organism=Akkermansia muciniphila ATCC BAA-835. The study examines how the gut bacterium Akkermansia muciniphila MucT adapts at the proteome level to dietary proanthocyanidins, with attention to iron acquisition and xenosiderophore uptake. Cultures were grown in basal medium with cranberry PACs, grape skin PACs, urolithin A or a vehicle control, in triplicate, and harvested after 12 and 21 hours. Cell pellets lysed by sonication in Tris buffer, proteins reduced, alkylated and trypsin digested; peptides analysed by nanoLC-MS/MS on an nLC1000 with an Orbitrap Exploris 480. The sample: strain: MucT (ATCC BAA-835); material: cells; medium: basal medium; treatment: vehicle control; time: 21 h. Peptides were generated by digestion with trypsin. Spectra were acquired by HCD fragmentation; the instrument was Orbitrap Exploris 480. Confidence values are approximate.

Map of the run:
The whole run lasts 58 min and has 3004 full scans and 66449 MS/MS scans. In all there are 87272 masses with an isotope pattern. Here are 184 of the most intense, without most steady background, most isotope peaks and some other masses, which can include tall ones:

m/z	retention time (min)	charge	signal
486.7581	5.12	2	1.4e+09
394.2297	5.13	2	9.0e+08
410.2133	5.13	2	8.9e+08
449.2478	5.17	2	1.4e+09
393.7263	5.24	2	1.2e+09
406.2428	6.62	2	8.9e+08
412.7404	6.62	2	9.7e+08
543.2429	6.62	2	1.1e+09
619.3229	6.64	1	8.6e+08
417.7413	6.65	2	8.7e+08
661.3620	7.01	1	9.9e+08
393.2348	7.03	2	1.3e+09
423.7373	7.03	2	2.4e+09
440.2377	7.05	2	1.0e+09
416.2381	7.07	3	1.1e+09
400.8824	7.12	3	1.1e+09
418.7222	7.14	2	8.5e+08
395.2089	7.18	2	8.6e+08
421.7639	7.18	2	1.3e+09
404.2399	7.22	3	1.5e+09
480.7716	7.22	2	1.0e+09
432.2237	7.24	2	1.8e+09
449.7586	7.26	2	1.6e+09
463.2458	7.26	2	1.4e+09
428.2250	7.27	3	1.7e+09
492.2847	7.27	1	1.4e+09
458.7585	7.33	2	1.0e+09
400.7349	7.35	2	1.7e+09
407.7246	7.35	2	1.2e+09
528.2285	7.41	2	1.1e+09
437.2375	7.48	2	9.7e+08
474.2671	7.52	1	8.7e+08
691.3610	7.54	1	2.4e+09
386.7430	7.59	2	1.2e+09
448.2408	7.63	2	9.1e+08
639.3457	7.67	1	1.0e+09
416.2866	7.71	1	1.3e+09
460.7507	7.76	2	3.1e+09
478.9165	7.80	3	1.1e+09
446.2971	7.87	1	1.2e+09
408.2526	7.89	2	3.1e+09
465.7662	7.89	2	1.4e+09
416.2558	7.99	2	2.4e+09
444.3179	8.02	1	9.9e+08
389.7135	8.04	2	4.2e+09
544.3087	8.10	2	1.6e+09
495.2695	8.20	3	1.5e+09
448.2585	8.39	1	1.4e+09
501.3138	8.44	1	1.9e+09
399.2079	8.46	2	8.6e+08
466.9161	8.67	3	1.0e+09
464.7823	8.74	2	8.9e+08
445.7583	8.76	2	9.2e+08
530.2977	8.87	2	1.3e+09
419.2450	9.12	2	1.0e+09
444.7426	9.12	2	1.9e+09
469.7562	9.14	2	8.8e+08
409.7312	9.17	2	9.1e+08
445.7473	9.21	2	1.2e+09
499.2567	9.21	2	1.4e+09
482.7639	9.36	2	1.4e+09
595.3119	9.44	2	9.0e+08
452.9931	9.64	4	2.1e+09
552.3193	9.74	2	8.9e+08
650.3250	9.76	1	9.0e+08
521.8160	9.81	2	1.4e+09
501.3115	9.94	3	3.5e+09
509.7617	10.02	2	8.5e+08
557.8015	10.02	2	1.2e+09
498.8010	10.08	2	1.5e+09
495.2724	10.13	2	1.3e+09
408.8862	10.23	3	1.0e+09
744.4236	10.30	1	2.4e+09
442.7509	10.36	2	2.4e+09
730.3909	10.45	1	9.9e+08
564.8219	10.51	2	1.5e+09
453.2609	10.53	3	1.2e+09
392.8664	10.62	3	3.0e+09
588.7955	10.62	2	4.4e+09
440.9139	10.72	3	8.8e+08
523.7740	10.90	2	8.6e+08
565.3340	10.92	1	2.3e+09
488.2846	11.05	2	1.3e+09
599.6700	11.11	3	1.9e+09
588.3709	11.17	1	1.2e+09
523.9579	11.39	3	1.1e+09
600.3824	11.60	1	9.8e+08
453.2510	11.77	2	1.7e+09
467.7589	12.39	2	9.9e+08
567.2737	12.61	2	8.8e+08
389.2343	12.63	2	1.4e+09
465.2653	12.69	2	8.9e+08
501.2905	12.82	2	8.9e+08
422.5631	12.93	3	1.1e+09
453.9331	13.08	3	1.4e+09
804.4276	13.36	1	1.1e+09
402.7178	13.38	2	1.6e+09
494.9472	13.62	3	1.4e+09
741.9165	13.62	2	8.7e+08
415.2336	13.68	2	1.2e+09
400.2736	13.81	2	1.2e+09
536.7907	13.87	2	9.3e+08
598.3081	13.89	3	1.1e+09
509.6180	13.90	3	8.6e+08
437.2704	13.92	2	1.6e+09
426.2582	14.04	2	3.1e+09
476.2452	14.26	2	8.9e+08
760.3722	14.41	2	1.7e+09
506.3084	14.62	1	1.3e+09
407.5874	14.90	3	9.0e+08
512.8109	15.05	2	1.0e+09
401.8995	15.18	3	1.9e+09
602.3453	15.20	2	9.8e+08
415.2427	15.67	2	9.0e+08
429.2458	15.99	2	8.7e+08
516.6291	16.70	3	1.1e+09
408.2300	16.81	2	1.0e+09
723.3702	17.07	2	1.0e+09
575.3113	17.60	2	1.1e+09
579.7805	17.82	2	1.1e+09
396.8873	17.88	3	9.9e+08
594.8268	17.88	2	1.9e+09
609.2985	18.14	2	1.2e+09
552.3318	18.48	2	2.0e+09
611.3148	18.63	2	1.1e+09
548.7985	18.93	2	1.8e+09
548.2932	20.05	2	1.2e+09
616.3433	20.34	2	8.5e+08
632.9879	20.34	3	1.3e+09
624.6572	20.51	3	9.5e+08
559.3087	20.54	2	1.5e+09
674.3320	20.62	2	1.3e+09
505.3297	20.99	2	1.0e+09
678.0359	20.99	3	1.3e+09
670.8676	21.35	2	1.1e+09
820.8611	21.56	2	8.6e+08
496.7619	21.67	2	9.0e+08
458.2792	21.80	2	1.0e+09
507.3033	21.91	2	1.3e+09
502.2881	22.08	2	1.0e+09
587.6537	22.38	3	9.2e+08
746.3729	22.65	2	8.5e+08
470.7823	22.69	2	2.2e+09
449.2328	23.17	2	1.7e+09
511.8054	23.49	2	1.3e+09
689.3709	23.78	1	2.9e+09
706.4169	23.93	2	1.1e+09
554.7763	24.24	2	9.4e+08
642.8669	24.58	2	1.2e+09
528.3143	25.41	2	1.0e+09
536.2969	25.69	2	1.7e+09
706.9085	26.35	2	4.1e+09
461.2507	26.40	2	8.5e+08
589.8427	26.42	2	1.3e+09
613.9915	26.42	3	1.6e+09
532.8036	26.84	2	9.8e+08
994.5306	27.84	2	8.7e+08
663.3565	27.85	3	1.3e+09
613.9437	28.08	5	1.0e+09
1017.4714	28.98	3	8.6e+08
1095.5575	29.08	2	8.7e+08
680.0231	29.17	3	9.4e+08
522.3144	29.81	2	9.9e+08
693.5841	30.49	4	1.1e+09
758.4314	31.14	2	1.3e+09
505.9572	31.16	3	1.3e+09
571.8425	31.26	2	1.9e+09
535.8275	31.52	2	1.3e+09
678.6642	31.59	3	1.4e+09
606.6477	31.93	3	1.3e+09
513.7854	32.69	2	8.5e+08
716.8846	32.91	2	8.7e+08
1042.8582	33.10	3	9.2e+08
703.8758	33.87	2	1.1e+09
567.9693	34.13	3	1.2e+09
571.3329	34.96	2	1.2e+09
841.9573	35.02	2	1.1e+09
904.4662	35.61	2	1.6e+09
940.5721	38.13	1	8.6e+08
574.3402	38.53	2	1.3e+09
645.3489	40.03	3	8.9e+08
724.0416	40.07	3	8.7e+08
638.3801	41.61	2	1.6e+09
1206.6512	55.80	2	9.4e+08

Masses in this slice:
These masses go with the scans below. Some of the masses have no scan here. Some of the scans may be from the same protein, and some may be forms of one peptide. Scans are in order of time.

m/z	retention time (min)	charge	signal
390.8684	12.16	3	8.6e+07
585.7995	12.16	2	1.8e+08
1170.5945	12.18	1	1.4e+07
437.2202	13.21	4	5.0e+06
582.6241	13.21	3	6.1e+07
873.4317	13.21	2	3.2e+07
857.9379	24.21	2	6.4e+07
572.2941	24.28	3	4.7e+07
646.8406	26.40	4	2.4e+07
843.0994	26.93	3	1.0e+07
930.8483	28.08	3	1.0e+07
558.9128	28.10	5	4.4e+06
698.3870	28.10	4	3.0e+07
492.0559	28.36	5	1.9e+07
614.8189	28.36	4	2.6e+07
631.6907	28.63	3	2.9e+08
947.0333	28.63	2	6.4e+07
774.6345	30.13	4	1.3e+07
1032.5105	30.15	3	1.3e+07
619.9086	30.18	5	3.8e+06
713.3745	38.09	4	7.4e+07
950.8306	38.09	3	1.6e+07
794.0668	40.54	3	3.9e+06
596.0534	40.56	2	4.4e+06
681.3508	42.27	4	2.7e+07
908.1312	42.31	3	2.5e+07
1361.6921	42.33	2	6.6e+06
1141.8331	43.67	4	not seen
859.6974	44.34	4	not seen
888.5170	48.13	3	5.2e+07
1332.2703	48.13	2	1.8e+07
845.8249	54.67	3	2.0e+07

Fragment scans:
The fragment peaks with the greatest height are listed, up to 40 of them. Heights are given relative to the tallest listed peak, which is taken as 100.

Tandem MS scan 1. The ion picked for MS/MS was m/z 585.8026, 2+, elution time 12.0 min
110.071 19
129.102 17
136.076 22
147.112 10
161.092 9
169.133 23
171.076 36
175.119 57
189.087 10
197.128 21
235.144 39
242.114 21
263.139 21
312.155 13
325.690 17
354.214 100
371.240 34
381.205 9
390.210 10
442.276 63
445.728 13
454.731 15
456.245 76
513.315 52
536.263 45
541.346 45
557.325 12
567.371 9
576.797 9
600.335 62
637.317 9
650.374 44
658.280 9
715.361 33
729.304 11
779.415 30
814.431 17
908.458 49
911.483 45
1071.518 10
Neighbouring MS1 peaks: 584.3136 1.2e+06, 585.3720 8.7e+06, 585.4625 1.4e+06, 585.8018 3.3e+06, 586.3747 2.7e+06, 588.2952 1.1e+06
Peptide: TSAPVDPEVQK
Probability correct: 98%
Assignments: [(147.112, "y1"), (600.335, "y5"), (715.361, "y6"), (814.431, "y7"), (911.483, "y8"), (189.087, "b2"), (456.245, "b5"), (129.102, "y1-18"), (171.076, "b2-18"), (242.114, "b3-18"), (161.092, "a2"), (576.797, "precursor-18^2"), (312.155, "internal PVD"), (637.317, "internal PVDPEV")]
Probably mixed in: VYEEHAPLGR, 2+, precursor 585.80. Ions: y1 175.119, b2 263.139, y4 442.276, y5 513.315, y6 650.374, b5 658.280, y7 779.415, y8 908.458, y9 1071.518

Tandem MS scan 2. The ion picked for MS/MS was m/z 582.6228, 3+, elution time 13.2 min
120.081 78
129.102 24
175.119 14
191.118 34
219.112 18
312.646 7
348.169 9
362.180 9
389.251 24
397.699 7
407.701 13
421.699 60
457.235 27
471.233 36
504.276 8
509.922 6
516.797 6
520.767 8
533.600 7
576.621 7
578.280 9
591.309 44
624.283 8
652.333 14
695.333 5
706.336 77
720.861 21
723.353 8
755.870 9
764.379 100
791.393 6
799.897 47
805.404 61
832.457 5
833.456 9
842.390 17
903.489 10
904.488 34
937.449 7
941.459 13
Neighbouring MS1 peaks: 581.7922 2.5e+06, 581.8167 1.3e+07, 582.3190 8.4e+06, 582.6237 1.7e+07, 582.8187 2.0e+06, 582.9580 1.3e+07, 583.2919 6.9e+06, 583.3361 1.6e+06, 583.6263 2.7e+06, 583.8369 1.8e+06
Peptide: FASHRNEVVDSDTLR
Probability correct: 99%
Assignments: [(175.119, "y1"), (389.251, "y3"), (504.276, "y4"), (591.309, "y5"), (706.336, "y6"), (805.404, "y7"), (652.333, "y11^2"), (720.861, "y12^2"), (764.379, "y13^2"), (509.922, "y13^3"), (799.897, "y14^2"), (533.600, "y14^3"), (219.112, "b2"), (842.390, "b7"), (421.699, "b7^2"), (941.459, "b8"), (471.233, "b8^2"), (520.767, "b9^2"), (578.280, "b10^2"), (755.870, "y13-17^2"), (695.333, "b6-18"), (348.169, "b6-18^2"), (191.118, "a2"), (576.621, "precursor-18^3"), (120.081, "imm. F")]

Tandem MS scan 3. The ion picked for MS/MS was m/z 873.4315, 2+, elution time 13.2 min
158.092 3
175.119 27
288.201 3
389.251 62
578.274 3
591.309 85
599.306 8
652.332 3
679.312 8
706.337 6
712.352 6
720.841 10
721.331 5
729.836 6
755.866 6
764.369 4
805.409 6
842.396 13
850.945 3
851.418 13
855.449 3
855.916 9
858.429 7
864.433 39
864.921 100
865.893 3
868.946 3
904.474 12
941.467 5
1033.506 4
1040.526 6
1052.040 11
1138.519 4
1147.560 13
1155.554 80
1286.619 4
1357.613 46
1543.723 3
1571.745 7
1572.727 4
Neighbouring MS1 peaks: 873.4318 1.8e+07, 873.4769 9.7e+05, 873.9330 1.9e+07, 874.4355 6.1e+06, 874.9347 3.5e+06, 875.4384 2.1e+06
Same neutral mass as scan 2, at another charge and at about the same time. Recurring here: scan 2's b10^2, y1, y3, y5, y6, y7, y11^2 and y13^2.
Peptide: FASHRNEVVDSDTLR
Probability correct: 99%
Assignments: [(175.119, "y1"), (288.201, "y2"), (389.251, "y3"), (591.309, "y5"), (706.337, "y6"), (805.409, "y7"), (904.474, "y8"), (1033.506, "y9"), (1147.560, "y10"), (652.332, "y11^2"), (764.369, "y13^2"), (599.306, "b5"), (842.396, "b7"), (941.467, "b8"), (1040.526, "b9"), (1155.554, "b10"), (578.274, "b10^2"), (1357.613, "b12"), (679.312, "b12^2"), (729.836, "b13^2"), (1571.745, "b14"), (158.092, "y1-17"), (1286.619, "y11-17"), (712.352, "y12-17^2"), (755.866, "y13-17^2"), (1138.519, "b10-17"), (864.433, "precursor-18^2"), (864.921, "precursor-17^2")]

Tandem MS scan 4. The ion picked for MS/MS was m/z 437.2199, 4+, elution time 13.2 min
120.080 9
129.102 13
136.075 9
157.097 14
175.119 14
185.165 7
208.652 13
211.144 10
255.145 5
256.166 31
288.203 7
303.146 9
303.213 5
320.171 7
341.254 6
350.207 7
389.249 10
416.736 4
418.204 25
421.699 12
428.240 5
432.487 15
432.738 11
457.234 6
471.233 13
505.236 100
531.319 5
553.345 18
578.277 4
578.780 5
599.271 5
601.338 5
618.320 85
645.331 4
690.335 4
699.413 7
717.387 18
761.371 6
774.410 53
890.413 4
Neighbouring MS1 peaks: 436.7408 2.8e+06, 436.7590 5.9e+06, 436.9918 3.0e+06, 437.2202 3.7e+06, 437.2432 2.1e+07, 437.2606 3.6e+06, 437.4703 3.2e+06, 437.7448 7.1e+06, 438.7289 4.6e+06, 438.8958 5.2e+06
The same neutral mass as scan 3, at another charge and at about the same time. Shared peaks include that scan's b10^2, y1, y2 and y3.
Peptide: FASHRNEVVDSDTLR
Probability correct: 90%
Assignments: [(175.119, "y1"), (288.203, "y2"), (389.249, "y3"), (421.699, "b7^2"), (471.233, "b8^2"), (578.277, "b10^2"), (120.080, "imm. F"), (578.780, "b10^2 M+1")]
Probably mixed in: VGVLSGGER, 2+, precursor 437.24. Ions: b2 157.097, b3 256.166, y4 418.204, y5 505.236, y6 618.320, y7 717.387, y8 774.410

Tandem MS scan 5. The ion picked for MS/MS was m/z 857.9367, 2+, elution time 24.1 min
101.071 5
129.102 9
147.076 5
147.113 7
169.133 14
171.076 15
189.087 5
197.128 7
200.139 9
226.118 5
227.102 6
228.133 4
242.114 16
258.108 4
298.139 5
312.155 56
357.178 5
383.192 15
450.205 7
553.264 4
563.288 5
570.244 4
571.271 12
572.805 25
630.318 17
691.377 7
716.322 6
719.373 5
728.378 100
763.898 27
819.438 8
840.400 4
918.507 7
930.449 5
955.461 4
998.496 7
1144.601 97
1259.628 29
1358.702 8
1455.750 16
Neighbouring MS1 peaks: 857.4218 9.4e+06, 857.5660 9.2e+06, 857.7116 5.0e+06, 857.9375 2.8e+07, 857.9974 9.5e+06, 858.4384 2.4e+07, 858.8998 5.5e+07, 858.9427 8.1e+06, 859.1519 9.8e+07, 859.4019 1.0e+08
Against scan 1, the neutral mass is about 544.27 Da heavier. The peaks in common include scan 1's b2 and y1. Shifted by that mass: that scan's y5 to 1144.601 (y10 here), y6 to 1259.628 (y11 here), y7 to 1358.702 (y12 here), y8 to 1455.750 (y13 here).
Peptide: TSAPVDPEVQKLCAEK
Probability correct: 99%
Assignments: [(147.113, "y1"), (450.205, "y4"), (563.288, "y5"), (691.377, "y6"), (819.438, "y7"), (918.507, "y8"), (1144.601, "y10"), (572.805, "y10^2"), (1259.628, "y11"), (630.318, "y11^2"), (1358.702, "y12"), (1455.750, "y13"), (728.378, "y13^2"), (763.898, "y14^2"), (189.087, "b2"), (357.178, "b4"), (571.271, "b6"), (129.102, "y1-18"), (719.373, "y13-18^2"), (171.076, "b2-18"), (242.114, "b3-18"), (553.264, "b6-18"), (169.133, "internal PV-28"), (197.128, "internal PV"), (200.139, "internal VQ-28"), (227.102, "internal PE"), (228.133, "internal VQ"), (312.155, "internal PVD"), (383.192, "internal APVD"), (101.071, "imm. Q")]

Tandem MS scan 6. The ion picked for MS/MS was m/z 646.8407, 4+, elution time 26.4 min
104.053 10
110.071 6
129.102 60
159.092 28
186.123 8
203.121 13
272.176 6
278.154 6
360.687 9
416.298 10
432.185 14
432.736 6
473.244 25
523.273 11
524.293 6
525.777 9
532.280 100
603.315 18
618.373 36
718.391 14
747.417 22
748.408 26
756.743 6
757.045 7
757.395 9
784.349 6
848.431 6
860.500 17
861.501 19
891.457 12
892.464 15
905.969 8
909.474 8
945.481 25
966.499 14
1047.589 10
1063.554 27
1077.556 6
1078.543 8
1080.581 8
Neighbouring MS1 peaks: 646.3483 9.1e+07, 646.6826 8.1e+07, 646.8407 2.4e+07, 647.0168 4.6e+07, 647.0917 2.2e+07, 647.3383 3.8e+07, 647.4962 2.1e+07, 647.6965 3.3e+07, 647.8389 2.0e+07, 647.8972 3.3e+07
Peptide: MGKDPITCRPADLIKPGMEDLRK
Probability correct: 60%
Assignments: [(416.298, "y3"), (848.431, "y7"), (945.481, "y8"), (473.244, "y8^2"), (718.391, "y19^3"), (129.102, "y1-18"), (104.053, "imm. M")]
Probably mixed in: KFKDGDTVWIEPFRAK, 3+, precursor 646.35. Ions: y5 618.373, y6 747.417, y7 860.500, b8 891.457

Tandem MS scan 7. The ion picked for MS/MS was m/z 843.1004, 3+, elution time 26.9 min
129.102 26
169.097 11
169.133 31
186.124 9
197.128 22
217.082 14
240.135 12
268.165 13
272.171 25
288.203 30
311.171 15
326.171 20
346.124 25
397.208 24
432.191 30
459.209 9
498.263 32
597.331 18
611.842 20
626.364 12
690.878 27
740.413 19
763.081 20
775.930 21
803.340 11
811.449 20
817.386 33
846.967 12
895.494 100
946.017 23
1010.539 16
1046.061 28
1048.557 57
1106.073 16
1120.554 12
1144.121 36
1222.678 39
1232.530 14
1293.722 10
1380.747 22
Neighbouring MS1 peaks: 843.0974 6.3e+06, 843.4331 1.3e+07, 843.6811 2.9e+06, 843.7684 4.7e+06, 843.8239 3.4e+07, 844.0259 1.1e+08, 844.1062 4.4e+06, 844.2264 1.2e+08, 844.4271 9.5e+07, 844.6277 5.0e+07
Peptide: MGKDPITC(pam)RPADLIKPGMEDLR
Probability correct: 35%
Assignments: [(288.203, "y2"), (817.386, "y7"), (1048.557, "y18^2"), (1106.073, "y19^2"), (432.191, "b4"), (459.209, "b8^2"), (1120.554, "b20^2")]

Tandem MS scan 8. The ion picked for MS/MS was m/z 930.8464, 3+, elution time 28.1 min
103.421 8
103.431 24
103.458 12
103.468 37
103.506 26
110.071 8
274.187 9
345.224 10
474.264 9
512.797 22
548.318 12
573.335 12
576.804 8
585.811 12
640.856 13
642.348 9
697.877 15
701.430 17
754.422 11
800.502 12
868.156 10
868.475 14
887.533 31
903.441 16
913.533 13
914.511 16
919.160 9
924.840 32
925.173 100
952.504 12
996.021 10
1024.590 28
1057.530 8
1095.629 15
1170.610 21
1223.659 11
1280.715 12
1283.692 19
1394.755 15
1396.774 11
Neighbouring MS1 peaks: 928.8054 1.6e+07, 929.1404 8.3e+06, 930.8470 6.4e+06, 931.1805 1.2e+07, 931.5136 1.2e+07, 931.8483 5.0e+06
Peptide: VSGPSGSRDLTIIINGQAHSVKVERIG
Probability correct: 99%
Assignments: [(345.224, "y3"), (474.264, "y4"), (573.335, "y5"), (701.430, "y6"), (800.502, "y7"), (887.533, "y8"), (1024.590, "y9"), (512.797, "y9^2"), (1095.629, "y10"), (548.318, "y10^2"), (1280.715, "y12"), (640.856, "y12^2"), (1394.755, "y13"), (697.877, "y13^2"), (754.422, "y14^2"), (1057.530, "b11"), (1170.610, "b12"), (585.811, "b12^2"), (1283.692, "b13"), (642.348, "b13^2"), (1396.774, "b14"), (952.504, "b19^2"), (996.021, "b20^2"), (1223.659, "b24^2"), (576.804, "b12-18^2"), (924.840, "precursor-18^3"), (925.173, "precursor-17^3"), (110.071, "imm. H")]

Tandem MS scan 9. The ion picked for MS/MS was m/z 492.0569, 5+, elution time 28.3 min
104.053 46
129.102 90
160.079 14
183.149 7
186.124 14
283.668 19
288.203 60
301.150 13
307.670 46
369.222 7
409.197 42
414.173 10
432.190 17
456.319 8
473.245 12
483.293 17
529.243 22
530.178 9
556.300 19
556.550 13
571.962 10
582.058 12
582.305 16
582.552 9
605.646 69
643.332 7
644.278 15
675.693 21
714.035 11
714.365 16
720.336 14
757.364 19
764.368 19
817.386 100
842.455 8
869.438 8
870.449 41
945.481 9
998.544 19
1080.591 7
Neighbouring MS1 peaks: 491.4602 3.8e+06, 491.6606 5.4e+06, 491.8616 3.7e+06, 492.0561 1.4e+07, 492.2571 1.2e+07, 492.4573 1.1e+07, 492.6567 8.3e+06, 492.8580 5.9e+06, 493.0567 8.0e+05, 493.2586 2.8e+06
Peptide: MGKDPITCRPADLIKPGMEDLR
Probability correct: 90%
Assignments: [(288.203, "y2"), (720.336, "y6"), (817.386, "y7"), (409.197, "y7^2"), (945.481, "y8"), (473.245, "y8^2"), (571.962, "y15^3"), (605.646, "y16^3"), (675.693, "y18^3"), (714.035, "y19^3"), (432.190, "b4"), (529.243, "b5"), (186.124, "internal GK"), (301.150, "internal GKD"), (104.053, "imm. M"), (714.365, "y19^3 M+1")]

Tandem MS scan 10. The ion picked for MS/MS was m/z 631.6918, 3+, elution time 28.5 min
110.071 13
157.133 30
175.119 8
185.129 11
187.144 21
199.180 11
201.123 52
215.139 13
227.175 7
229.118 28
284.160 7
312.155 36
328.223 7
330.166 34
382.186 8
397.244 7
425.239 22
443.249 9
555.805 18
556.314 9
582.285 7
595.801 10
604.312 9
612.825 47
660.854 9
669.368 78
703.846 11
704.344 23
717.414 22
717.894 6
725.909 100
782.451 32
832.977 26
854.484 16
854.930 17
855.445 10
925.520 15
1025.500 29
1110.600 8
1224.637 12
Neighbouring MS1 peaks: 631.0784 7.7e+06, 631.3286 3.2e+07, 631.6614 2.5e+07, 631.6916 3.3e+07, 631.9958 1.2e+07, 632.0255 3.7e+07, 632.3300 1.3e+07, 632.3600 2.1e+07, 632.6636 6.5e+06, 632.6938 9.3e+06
Peptide: DLTIIINGQAHSVKVER
Probability correct: 99%
Assignments: [(175.119, "y1"), (854.484, "y7"), (925.520, "y8"), (1110.600, "y10"), (555.805, "y10^2"), (1224.637, "y11"), (612.825, "y11^2"), (669.368, "y12^2"), (725.909, "y13^2"), (782.451, "y14^2"), (832.977, "y15^2"), (229.118, "b2"), (330.166, "b3"), (443.249, "b4"), (604.312, "y11-17^2"), (660.854, "y12-17^2"), (312.155, "b3-18"), (425.239, "b4-18"), (201.123, "a2"), (187.144, "internal LT-28"), (199.180, "internal II-28"), (215.139, "internal LT"), (227.175, "internal II"), (328.223, "internal LTI"), (110.071, "imm. H")]

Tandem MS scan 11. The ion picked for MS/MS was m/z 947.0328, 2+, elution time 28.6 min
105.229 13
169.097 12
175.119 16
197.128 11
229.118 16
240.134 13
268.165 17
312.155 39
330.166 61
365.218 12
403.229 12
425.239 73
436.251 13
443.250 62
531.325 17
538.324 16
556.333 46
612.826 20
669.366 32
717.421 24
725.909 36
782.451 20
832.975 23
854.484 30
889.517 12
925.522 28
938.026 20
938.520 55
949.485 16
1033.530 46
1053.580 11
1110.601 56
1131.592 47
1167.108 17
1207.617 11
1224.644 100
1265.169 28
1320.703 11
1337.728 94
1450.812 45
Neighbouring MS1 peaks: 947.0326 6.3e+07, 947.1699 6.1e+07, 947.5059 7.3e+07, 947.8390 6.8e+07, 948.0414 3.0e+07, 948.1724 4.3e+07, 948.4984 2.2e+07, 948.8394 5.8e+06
The same neutral mass as scan 10, at another charge and at about the same time. The peaks in common include scan 10's y8, y10, y11, y11^2, y12^2, y13^2, y14^2 and y15^2.
Peptide: DLTIIINGQAHSVKVER
Probability correct: 99%
Assignments: [(175.119, "y1"), (403.229, "y3"), (531.325, "y4"), (717.421, "y6"), (854.484, "y7"), (925.522, "y8"), (1053.580, "y9"), (1110.601, "y10"), (1224.644, "y11"), (612.826, "y11^2"), (1337.728, "y12"), (669.366, "y12^2"), (1450.812, "y13"), (725.909, "y13^2"), (782.451, "y14^2"), (832.975, "y15^2"), (889.517, "y16^2"), (229.118, "b2"), (330.166, "b3"), (443.250, "b4"), (556.333, "b5"), (1207.617, "y11-17"), (1320.703, "y12-17"), (312.155, "b3-18"), (425.239, "b4-18"), (538.324, "b5-18"), (938.026, "precursor-18^2"), (938.520, "precursor-17^2")]

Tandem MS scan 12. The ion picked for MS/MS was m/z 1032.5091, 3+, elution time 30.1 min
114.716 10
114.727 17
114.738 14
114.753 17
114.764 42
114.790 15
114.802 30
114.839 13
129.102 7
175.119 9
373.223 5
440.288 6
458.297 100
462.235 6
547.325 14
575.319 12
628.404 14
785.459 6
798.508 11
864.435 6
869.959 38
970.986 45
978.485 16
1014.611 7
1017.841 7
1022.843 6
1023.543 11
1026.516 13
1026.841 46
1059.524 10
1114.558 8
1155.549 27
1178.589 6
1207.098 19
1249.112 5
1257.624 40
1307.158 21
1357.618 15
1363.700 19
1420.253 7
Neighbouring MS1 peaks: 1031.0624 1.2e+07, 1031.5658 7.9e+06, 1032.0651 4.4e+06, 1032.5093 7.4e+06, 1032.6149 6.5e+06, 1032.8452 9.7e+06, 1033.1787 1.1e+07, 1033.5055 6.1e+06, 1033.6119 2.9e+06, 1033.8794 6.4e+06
Relative to scan 3, the neutral mass is about 1349.66 Da heavier. Shared peaks include scan 3's b10, b12 and y1.
Peptide: FASHRNEVVDSDTLRYQVPGGMLSNFR
Probability correct: 60%
Assignments: [(175.119, "y1"), (978.485, "y9"), (869.959, "y15^2"), (970.986, "y17^2"), (1249.112, "y22^2"), (1155.549, "b10"), (1357.618, "b12"), (864.435, "b15^2"), (1059.524, "b18^2"), (1026.516, "precursor-18^3"), (1026.841, "precursor-17^3"), (462.235, "internal LSNF")]

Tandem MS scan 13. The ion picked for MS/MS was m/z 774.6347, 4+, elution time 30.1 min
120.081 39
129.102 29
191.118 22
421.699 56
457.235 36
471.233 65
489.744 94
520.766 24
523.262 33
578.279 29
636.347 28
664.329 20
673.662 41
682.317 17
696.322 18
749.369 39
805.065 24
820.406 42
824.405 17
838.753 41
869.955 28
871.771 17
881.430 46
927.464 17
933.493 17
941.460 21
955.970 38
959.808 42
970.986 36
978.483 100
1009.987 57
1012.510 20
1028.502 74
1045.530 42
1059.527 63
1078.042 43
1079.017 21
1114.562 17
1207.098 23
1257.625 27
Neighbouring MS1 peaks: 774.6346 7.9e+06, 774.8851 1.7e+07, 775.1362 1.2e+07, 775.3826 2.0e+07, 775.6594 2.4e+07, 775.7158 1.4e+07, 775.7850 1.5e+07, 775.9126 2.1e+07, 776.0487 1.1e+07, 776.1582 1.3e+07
Against scan 4, this peptide measures about 1349.66 Da heavier. Shared peaks include scan 4's b7^2, b8^2 and b10^2.
Peptide: FASHRNEVVDSDTLRYQVPGGMLSNFR
Probability correct: 99%
Assignments: [(523.262, "y4"), (636.347, "y5"), (824.405, "y7"), (881.430, "y8"), (978.483, "y9"), (489.744, "y9^2"), (869.955, "y15^2"), (927.464, "y16^2"), (970.986, "y17^2"), (1028.502, "y18^2"), (1078.042, "y19^2"), (959.808, "y25^3"), (421.699, "b7^2"), (941.460, "b8"), (471.233, "b8^2"), (520.766, "b9^2"), (578.279, "b10^2"), (1009.987, "b17^2"), (673.662, "b17^3"), (1059.527, "b18^2"), (749.369, "y6-18"), (696.322, "b6-17"), (191.118, "a2"), (120.081, "imm. F")]

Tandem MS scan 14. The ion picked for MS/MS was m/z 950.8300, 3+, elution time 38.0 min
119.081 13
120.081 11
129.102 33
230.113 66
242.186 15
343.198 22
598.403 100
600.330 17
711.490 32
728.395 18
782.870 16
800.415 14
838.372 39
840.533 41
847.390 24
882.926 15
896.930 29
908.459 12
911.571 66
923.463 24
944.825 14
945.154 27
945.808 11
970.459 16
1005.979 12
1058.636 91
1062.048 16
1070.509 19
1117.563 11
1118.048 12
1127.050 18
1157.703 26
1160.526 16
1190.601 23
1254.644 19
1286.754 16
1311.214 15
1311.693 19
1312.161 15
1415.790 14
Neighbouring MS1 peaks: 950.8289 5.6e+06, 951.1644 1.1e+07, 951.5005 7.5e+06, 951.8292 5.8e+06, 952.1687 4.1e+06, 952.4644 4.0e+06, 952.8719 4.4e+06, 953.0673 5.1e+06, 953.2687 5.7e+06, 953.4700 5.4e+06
Peptide: TQLKEQGMEDKFEEVFAEIPVVRK
Probability correct: 99%
Assignments: [(598.403, "y5"), (711.490, "y6"), (840.533, "y7"), (911.571, "y8"), (1058.636, "y9"), (1157.703, "y10"), (1286.754, "y11"), (1415.790, "y12"), (1062.048, "y18^2"), (1190.601, "y20^2"), (1254.644, "y21^2"), (230.113, "b2"), (343.198, "b3"), (600.330, "b5"), (728.395, "b6"), (1160.526, "b10"), (782.870, "b13^2"), (847.390, "b14^2"), (896.930, "b15^2"), (970.459, "b16^2"), (1005.979, "b17^2"), (1070.509, "b18^2"), (1127.050, "b19^2"), (129.102, "y1-18"), (1117.563, "y19-17^2"), (944.825, "precursor-18^3"), (945.154, "precursor-17^3"), (242.186, "internal LK"), (120.081, "imm. F")]

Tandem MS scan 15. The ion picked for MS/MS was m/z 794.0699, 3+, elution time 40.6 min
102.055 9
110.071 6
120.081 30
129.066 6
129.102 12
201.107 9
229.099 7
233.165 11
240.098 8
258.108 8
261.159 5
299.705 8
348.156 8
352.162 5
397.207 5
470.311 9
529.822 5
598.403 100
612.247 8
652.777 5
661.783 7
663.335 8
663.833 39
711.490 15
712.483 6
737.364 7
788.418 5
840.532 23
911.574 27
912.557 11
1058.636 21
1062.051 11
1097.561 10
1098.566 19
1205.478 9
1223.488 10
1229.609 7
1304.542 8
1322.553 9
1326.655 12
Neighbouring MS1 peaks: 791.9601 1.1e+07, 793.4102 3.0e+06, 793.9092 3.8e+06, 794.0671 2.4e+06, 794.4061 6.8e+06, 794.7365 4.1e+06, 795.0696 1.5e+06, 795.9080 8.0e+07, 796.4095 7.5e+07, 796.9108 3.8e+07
Against scan 14, this peptide measures about 470.28 Da lighter. Recurring here: scan 14's y5, y6, y7, y8, y9 and y18^2. Shifted by that mass, divided by the ion's charge: scan 14's b6 to 258.108 (b2 here), b14^2 to 612.247 (b10^2 here), b15^2 to 661.783 (b11^2 here).
Peptide: EQGMEDKFEEVFAEIPVVRK
Probability correct: 90%
Assignments: [(598.403, "y5"), (299.705, "y5^2"), (711.490, "y6"), (840.532, "y7"), (911.574, "y8"), (1058.636, "y9"), (529.822, "y9^2"), (1062.051, "y18^2"), (258.108, "b2"), (1223.488, "b10"), (612.247, "b10^2"), (1322.553, "b11"), (661.783, "b11^2"), (129.102, "y1-18"), (240.098, "b2-18"), (1205.478, "b10-18"), (1304.542, "b11-18"), (652.777, "b11-18^2"), (102.055, "a1"), (348.156, "internal FAE"), (120.081, "imm. F")]

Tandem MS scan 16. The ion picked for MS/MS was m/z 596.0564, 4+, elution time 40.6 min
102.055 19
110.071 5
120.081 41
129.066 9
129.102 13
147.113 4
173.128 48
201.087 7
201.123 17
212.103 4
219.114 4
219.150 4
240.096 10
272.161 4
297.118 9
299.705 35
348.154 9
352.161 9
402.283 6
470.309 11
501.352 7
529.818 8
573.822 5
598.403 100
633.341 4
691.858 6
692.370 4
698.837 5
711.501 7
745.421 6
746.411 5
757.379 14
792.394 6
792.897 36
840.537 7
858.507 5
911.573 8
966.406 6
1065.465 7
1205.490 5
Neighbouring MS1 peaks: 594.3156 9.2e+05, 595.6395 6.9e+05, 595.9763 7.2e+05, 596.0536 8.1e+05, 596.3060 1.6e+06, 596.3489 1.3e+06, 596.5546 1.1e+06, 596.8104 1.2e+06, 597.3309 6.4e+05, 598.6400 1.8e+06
Peptide: EQGMEDKFEEVFAEIPVVRK as its M+1 isotope
Probability correct: 90%
Assignments: [(147.113, "y1"), (402.283, "y3"), (501.352, "y4"), (598.403, "y5"), (299.705, "y5^2"), (711.501, "y6"), (840.537, "y7"), (911.573, "y8"), (529.818, "y9^2"), (129.102, "y1-18"), (240.096, "b2-18"), (297.118, "b3-18"), (1205.490, "b10-18"), (102.055, "a1"), (201.087, "internal AE"), (219.114, "internal FA"), (348.154, "internal FAE"), (120.081, "imm. F")]

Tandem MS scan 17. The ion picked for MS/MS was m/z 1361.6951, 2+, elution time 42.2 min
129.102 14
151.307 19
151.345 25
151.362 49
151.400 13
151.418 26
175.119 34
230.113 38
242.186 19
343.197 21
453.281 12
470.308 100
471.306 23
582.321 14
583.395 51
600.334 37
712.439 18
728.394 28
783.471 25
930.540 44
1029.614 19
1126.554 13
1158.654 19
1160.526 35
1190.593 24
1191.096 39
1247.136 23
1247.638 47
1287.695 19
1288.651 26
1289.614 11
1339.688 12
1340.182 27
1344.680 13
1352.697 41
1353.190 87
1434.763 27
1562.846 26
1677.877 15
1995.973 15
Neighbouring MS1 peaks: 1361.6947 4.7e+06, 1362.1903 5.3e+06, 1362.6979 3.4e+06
Compared with scan 14, the neutral mass is about 128.09 Da lighter. Shared peaks include scan 14's b2, b3, b5, b6 and b10. Shifted by that mass: that scan's y5 to 470.308 (y4 here), y6 to 583.395 (y5 here), y7 to 712.439 (y6 here), y8 to 783.471 (y7 here), y9 to 930.540 (y8 here).
Peptide: TQLKEQGMEDKFEEVFAEIPVVR
Probability correct: 99%
Assignments: [(175.119, "y1"), (470.308, "y4"), (583.395, "y5"), (712.439, "y6"), (783.471, "y7"), (930.540, "y8"), (1029.614, "y9"), (1158.654, "y10"), (1287.695, "y11"), (1434.763, "y12"), (1562.846, "y13"), (1677.877, "y14"), (1126.554, "y19^2"), (1190.593, "y20^2"), (1247.136, "y21^2"), (230.113, "b2"), (343.197, "b3"), (600.334, "b5"), (728.394, "b6"), (1160.526, "b10"), (453.281, "b4-18"), (582.321, "b5-18"), (1352.697, "precursor-18^2"), (1353.190, "precursor-17^2"), (242.186, "internal LK"), (1191.096, "y20^2 M+1"), (1247.638, "y21^2 M+1")]

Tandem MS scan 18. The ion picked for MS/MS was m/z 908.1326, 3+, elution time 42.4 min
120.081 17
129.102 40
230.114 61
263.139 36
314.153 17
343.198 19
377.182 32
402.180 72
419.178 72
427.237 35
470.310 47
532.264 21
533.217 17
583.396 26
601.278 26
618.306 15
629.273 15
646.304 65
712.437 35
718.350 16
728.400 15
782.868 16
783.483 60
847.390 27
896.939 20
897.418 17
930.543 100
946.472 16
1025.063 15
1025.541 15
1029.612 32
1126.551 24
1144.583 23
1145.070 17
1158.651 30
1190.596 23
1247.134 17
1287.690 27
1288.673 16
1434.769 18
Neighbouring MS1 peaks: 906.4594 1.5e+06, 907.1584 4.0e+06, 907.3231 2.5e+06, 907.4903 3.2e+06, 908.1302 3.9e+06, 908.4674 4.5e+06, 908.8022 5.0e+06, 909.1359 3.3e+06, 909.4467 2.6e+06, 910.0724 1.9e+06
The same neutral mass as scan 17, at another charge and at about the same time. Recurring here: that scan's y8, y9, y10, y11, y12, y19^2, y20^2 and y21^2.
Peptide: TQLKEQGMEDKFEEVFAEIPVVR
Probability correct: 99%
Assignments: [(470.310, "y4"), (583.396, "y5"), (712.437, "y6"), (783.483, "y7"), (930.543, "y8"), (1029.612, "y9"), (1158.651, "y10"), (1287.690, "y11"), (1434.769, "y12"), (1126.551, "y19^2"), (1190.596, "y20^2"), (1247.134, "y21^2"), (230.114, "b2"), (343.198, "b3"), (728.400, "b6"), (718.350, "b12^2"), (782.868, "b13^2"), (847.390, "b14^2"), (896.939, "b15^2"), (120.081, "imm. F")]

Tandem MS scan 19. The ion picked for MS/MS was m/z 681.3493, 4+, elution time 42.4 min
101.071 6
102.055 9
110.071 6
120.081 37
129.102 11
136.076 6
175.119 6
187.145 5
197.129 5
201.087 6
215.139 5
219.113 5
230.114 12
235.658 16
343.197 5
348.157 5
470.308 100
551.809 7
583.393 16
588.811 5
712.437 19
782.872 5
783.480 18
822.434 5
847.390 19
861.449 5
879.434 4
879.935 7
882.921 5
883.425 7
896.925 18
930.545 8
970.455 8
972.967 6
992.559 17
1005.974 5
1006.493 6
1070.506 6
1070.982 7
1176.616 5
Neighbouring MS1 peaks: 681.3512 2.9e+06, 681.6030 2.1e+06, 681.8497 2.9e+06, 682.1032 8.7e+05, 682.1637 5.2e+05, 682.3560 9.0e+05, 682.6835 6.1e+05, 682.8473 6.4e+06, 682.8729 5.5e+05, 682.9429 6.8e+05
Same neutral mass as scan 17, at another charge and at about the same time. The peaks in common include scan 17's b2, b3, y1, y4, y5, y6, y7 and y8.
Peptide: TQLKEQGMEDKFEEVFAEIPVVR
Probability correct: 90%
Assignments: [(175.119, "y1"), (470.308, "y4"), (235.658, "y4^2"), (583.393, "y5"), (712.437, "y6"), (783.480, "y7"), (930.545, "y8"), (230.114, "b2"), (343.197, "b3"), (782.872, "b13^2"), (847.390, "b14^2"), (896.925, "b15^2"), (970.455, "b16^2"), (1005.974, "b17^2"), (1070.506, "b18^2"), (197.129, "internal PV"), (201.087, "internal AE"), (219.113, "internal FA"), (348.157, "internal FAE"), (101.071, "imm. Q"), (102.055, "imm. E"), (120.081, "imm. F")]

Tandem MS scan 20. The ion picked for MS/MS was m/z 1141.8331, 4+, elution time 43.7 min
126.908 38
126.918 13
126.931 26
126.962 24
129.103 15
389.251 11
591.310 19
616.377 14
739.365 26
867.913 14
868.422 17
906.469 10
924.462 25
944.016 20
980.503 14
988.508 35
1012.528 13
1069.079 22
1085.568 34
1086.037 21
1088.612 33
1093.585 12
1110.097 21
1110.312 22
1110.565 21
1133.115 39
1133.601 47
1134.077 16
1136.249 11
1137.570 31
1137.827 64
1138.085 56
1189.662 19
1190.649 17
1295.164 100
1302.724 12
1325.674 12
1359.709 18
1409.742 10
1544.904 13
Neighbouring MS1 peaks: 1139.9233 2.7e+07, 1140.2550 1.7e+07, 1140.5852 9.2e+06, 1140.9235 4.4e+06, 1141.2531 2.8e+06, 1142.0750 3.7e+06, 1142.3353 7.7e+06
Peptide: KPDYDADKLIEVSEMLKPVYEGLGKFASHRNEVVDSDTLR
Probability correct: 60%
Assignments: [(389.251, "y3"), (591.310, "y5"), (1295.164, "y23^2"), (906.469, "y24^3"), (867.913, "b15^2"), (924.462, "b16^2"), (988.508, "b17^2"), (1137.570, "precursor-17^4"), (868.422, "b15^2 M+1"), (1137.827, "precursor-17^4 M+1"), (1138.085, "precursor-17^4 M+2")]
Probably mixed in: IPADQVDQLLTPIFDREAIK, 2+, precursor 1141.63. Ions: y5 616.377, b7 739.365, b9 980.503, y9 1088.612, b10 1093.585, y10 1189.662

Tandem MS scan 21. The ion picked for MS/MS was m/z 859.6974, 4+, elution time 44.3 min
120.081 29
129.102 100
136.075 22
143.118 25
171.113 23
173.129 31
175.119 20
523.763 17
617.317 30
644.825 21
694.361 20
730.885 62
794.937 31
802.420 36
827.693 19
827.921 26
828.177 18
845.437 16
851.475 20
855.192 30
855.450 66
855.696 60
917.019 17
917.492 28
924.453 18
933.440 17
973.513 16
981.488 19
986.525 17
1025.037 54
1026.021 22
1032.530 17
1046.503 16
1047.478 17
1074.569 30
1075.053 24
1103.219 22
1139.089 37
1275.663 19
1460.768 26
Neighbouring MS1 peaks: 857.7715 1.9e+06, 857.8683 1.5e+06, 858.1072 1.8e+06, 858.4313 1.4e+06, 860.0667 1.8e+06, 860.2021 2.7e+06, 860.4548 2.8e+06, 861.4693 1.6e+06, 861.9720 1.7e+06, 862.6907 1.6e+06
Peptide: KPDYDADKLIEVSEMLKPVYEGLGKFASHR
Probability correct: 90%
Assignments: [(175.119, "y1"), (617.317, "y5"), (802.420, "y7"), (1460.768, "y13"), (730.885, "y13^2"), (794.937, "y14^2"), (851.475, "y15^2"), (1025.037, "y18^2"), (1074.569, "y19^2"), (1139.089, "y20^2"), (1032.530, "y27^3"), (1103.219, "y29^3"), (933.440, "b8"), (1046.503, "b9"), (523.763, "b9^2"), (644.825, "b11^2"), (694.361, "b12^2"), (924.453, "b16^2"), (855.192, "precursor-18^4"), (855.450, "precursor-17^4"), (143.118, "internal GL-28"), (171.113, "internal GL"), (120.081, "imm. F"), (136.075, "imm. Y"), (855.696, "precursor-17^4 M+1")]

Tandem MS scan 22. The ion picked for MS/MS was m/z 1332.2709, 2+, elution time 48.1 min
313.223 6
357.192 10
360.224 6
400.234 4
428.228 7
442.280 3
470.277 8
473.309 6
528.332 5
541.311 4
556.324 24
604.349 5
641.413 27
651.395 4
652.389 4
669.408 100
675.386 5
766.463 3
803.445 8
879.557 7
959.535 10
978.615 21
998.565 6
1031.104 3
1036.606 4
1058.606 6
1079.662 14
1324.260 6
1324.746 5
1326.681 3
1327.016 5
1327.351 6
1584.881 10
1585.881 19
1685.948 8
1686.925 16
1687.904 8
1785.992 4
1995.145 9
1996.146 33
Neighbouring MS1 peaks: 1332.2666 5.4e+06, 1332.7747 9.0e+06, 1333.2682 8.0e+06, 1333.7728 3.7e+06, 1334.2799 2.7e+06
Peptide: KALGWIPLVTPTSQIVGVQAMLNVK
Probability correct: 99%
Assignments: [(360.224, "y3"), (473.309, "y4"), (604.349, "y5"), (675.386, "y6"), (803.445, "y7"), (959.535, "y9"), (1058.606, "y10"), (1584.881, "y15"), (1995.145, "y19"), (313.223, "b3"), (556.324, "b5"), (669.408, "b6"), (766.463, "b7"), (978.615, "b9"), (1079.662, "b10"), (651.395, "b6-18"), (652.389, "b6-17"), (528.332, "a5"), (641.413, "a6"), (357.192, "internal LGW"), (428.228, "internal ALGW"), (470.277, "internal LGWI")]

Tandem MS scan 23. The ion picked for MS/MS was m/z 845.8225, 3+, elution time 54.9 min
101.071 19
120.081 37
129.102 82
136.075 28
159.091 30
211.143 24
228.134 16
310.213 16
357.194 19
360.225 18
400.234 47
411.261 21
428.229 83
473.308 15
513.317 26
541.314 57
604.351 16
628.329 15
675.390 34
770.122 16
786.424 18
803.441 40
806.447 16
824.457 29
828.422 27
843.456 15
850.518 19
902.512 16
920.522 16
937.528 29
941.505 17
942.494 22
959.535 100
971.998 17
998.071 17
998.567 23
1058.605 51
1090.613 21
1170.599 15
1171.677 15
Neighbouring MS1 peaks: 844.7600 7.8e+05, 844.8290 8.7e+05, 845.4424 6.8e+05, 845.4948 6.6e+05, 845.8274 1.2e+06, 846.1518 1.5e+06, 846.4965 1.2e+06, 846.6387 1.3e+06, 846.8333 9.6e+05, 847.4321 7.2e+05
Compared with scan 22, the neutral mass is about 128.08 Da lighter. Recurring here: that scan's y3, y4, y5, y6, y7, y9 and y10. Moved by the same mass: that scan's b6 to 541.314 (b5 here), b9 to 850.518 (b8 here).
Peptide: ALGWIPLVTPTSQIVGVQAMLNVK
Probability correct: 90%
Assignments: [(360.225, "y3"), (473.308, "y4"), (604.351, "y5"), (675.390, "y6"), (803.441, "y7"), (902.512, "y8"), (959.535, "y9"), (1058.605, "y10"), (1171.677, "y11"), (998.071, "y19^2"), (428.229, "b4"), (541.314, "b5"), (850.518, "b8"), (129.102, "y1-18"), (786.424, "y7-17"), (400.234, "a4"), (513.317, "a5"), (211.143, "internal IP"), (228.134, "internal VQ"), (310.213, "internal PLV"), (357.194, "internal LGW"), (411.261, "internal PLVT"), (101.071, "imm. Q"), (159.091, "imm. W"), (998.567, "y19^2 M+1")]

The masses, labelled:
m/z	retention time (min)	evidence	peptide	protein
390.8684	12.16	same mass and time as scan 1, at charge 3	TSAPVDPEVQK	Methylmalonyl-CoA carboxytransferase (B2UP73)
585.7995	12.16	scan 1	TSAPVDPEVQK	Methylmalonyl-CoA carboxytransferase (B2UP73)
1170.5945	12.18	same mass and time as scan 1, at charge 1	TSAPVDPEVQK	Methylmalonyl-CoA carboxytransferase (B2UP73)
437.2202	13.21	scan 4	FASHRNEVVDSDTLR	Methylmalonyl-CoA carboxytransferase (B2UP73)
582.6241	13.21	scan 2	FASHRNEVVDSDTLR	Methylmalonyl-CoA carboxytransferase (B2UP73)
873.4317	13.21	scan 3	FASHRNEVVDSDTLR	Methylmalonyl-CoA carboxytransferase (B2UP73)
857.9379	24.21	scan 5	TSAPVDPEVQKLCAEK	Methylmalonyl-CoA carboxytransferase (B2UP73)
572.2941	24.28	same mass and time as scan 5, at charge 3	TSAPVDPEVQKLCAEK	Methylmalonyl-CoA carboxytransferase (B2UP73)
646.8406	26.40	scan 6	MGKDPITCRPADLIKPGMEDLRK (uncertain)	Methylmalonyl-CoA carboxytransferase (B2UP73), if the peptide is right
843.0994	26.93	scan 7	MGKDPITC(pam)RPADLIKPGMEDLR (only a guess)	Methylmalonyl-CoA carboxytransferase (B2UP73), if the peptide is right
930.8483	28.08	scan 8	VSGPSGSRDLTIIINGQAHSVKVERIG	Methylmalonyl-CoA carboxytransferase (B2UP73)
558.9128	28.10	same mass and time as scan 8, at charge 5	VSGPSGSRDLTIIINGQAHSVKVERIG	Methylmalonyl-CoA carboxytransferase (B2UP73)
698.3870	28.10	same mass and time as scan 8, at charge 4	VSGPSGSRDLTIIINGQAHSVKVERIG	Methylmalonyl-CoA carboxytransferase (B2UP73)
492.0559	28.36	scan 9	MGKDPITCRPADLIKPGMEDLR	Methylmalonyl-CoA carboxytransferase (B2UP73)
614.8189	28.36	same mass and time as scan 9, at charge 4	MGKDPITCRPADLIKPGMEDLR	Methylmalonyl-CoA carboxytransferase (B2UP73)
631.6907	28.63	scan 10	DLTIIINGQAHSVKVER	Methylmalonyl-CoA carboxytransferase (B2UP73)
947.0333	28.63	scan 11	DLTIIINGQAHSVKVER	Methylmalonyl-CoA carboxytransferase (B2UP73)
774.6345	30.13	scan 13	FASHRNEVVDSDTLRYQVPGGMLSNFR	Methylmalonyl-CoA carboxytransferase (B2UP73)
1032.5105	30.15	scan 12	FASHRNEVVDSDTLRYQVPGGMLSNFR (uncertain)	Methylmalonyl-CoA carboxytransferase (B2UP73), if the peptide is right
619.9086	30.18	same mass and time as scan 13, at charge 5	FASHRNEVVDSDTLRYQVPGGMLSNFR	Methylmalonyl-CoA carboxytransferase (B2UP73)
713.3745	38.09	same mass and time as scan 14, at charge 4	TQLKEQGMEDKFEEVFAEIPVVRK	Methylmalonyl-CoA carboxytransferase (B2UP73)
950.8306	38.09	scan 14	TQLKEQGMEDKFEEVFAEIPVVRK	Methylmalonyl-CoA carboxytransferase (B2UP73)
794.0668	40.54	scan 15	EQGMEDKFEEVFAEIPVVRK	Methylmalonyl-CoA carboxytransferase (B2UP73)
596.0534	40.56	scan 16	EQGMEDKFEEVFAEIPVVRK as its M+1 isotope	Methylmalonyl-CoA carboxytransferase (B2UP73)
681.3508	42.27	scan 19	TQLKEQGMEDKFEEVFAEIPVVR	Methylmalonyl-CoA carboxytransferase (B2UP73)
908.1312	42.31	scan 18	TQLKEQGMEDKFEEVFAEIPVVR	Methylmalonyl-CoA carboxytransferase (B2UP73)
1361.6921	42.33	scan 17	TQLKEQGMEDKFEEVFAEIPVVR	Methylmalonyl-CoA carboxytransferase (B2UP73)
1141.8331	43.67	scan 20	KPDYDADKLIEVSEMLKPVYEGLGKFASHRNEVVDSDTLR (uncertain)	Methylmalonyl-CoA carboxytransferase (B2UP73), if the peptide is right
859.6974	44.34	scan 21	KPDYDADKLIEVSEMLKPVYEGLGKFASHR	Methylmalonyl-CoA carboxytransferase (B2UP73)
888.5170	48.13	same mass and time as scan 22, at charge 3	KALGWIPLVTPTSQIVGVQAMLNVK	Methylmalonyl-CoA carboxytransferase (B2UP73)
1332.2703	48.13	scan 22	KALGWIPLVTPTSQIVGVQAMLNVK	Methylmalonyl-CoA carboxytransferase (B2UP73)
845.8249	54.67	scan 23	ALGWIPLVTPTSQIVGVQAMLNVK	Methylmalonyl-CoA carboxytransferase (B2UP73)

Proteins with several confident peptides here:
- Scans 1, 2, 3, 4, 5, 8, 9, 10, 11, 13, 14, 15, 16, 17, 18, 19, 21, 22 and 23: 13 peptides of Methylmalonyl-CoA carboxytransferase (Amuc_2034, B2UP73). These scans cover residues 255-354, 376-413 and 481-507 of its 507 residues. Scans 6, 7, 12 and 20 may belong here too.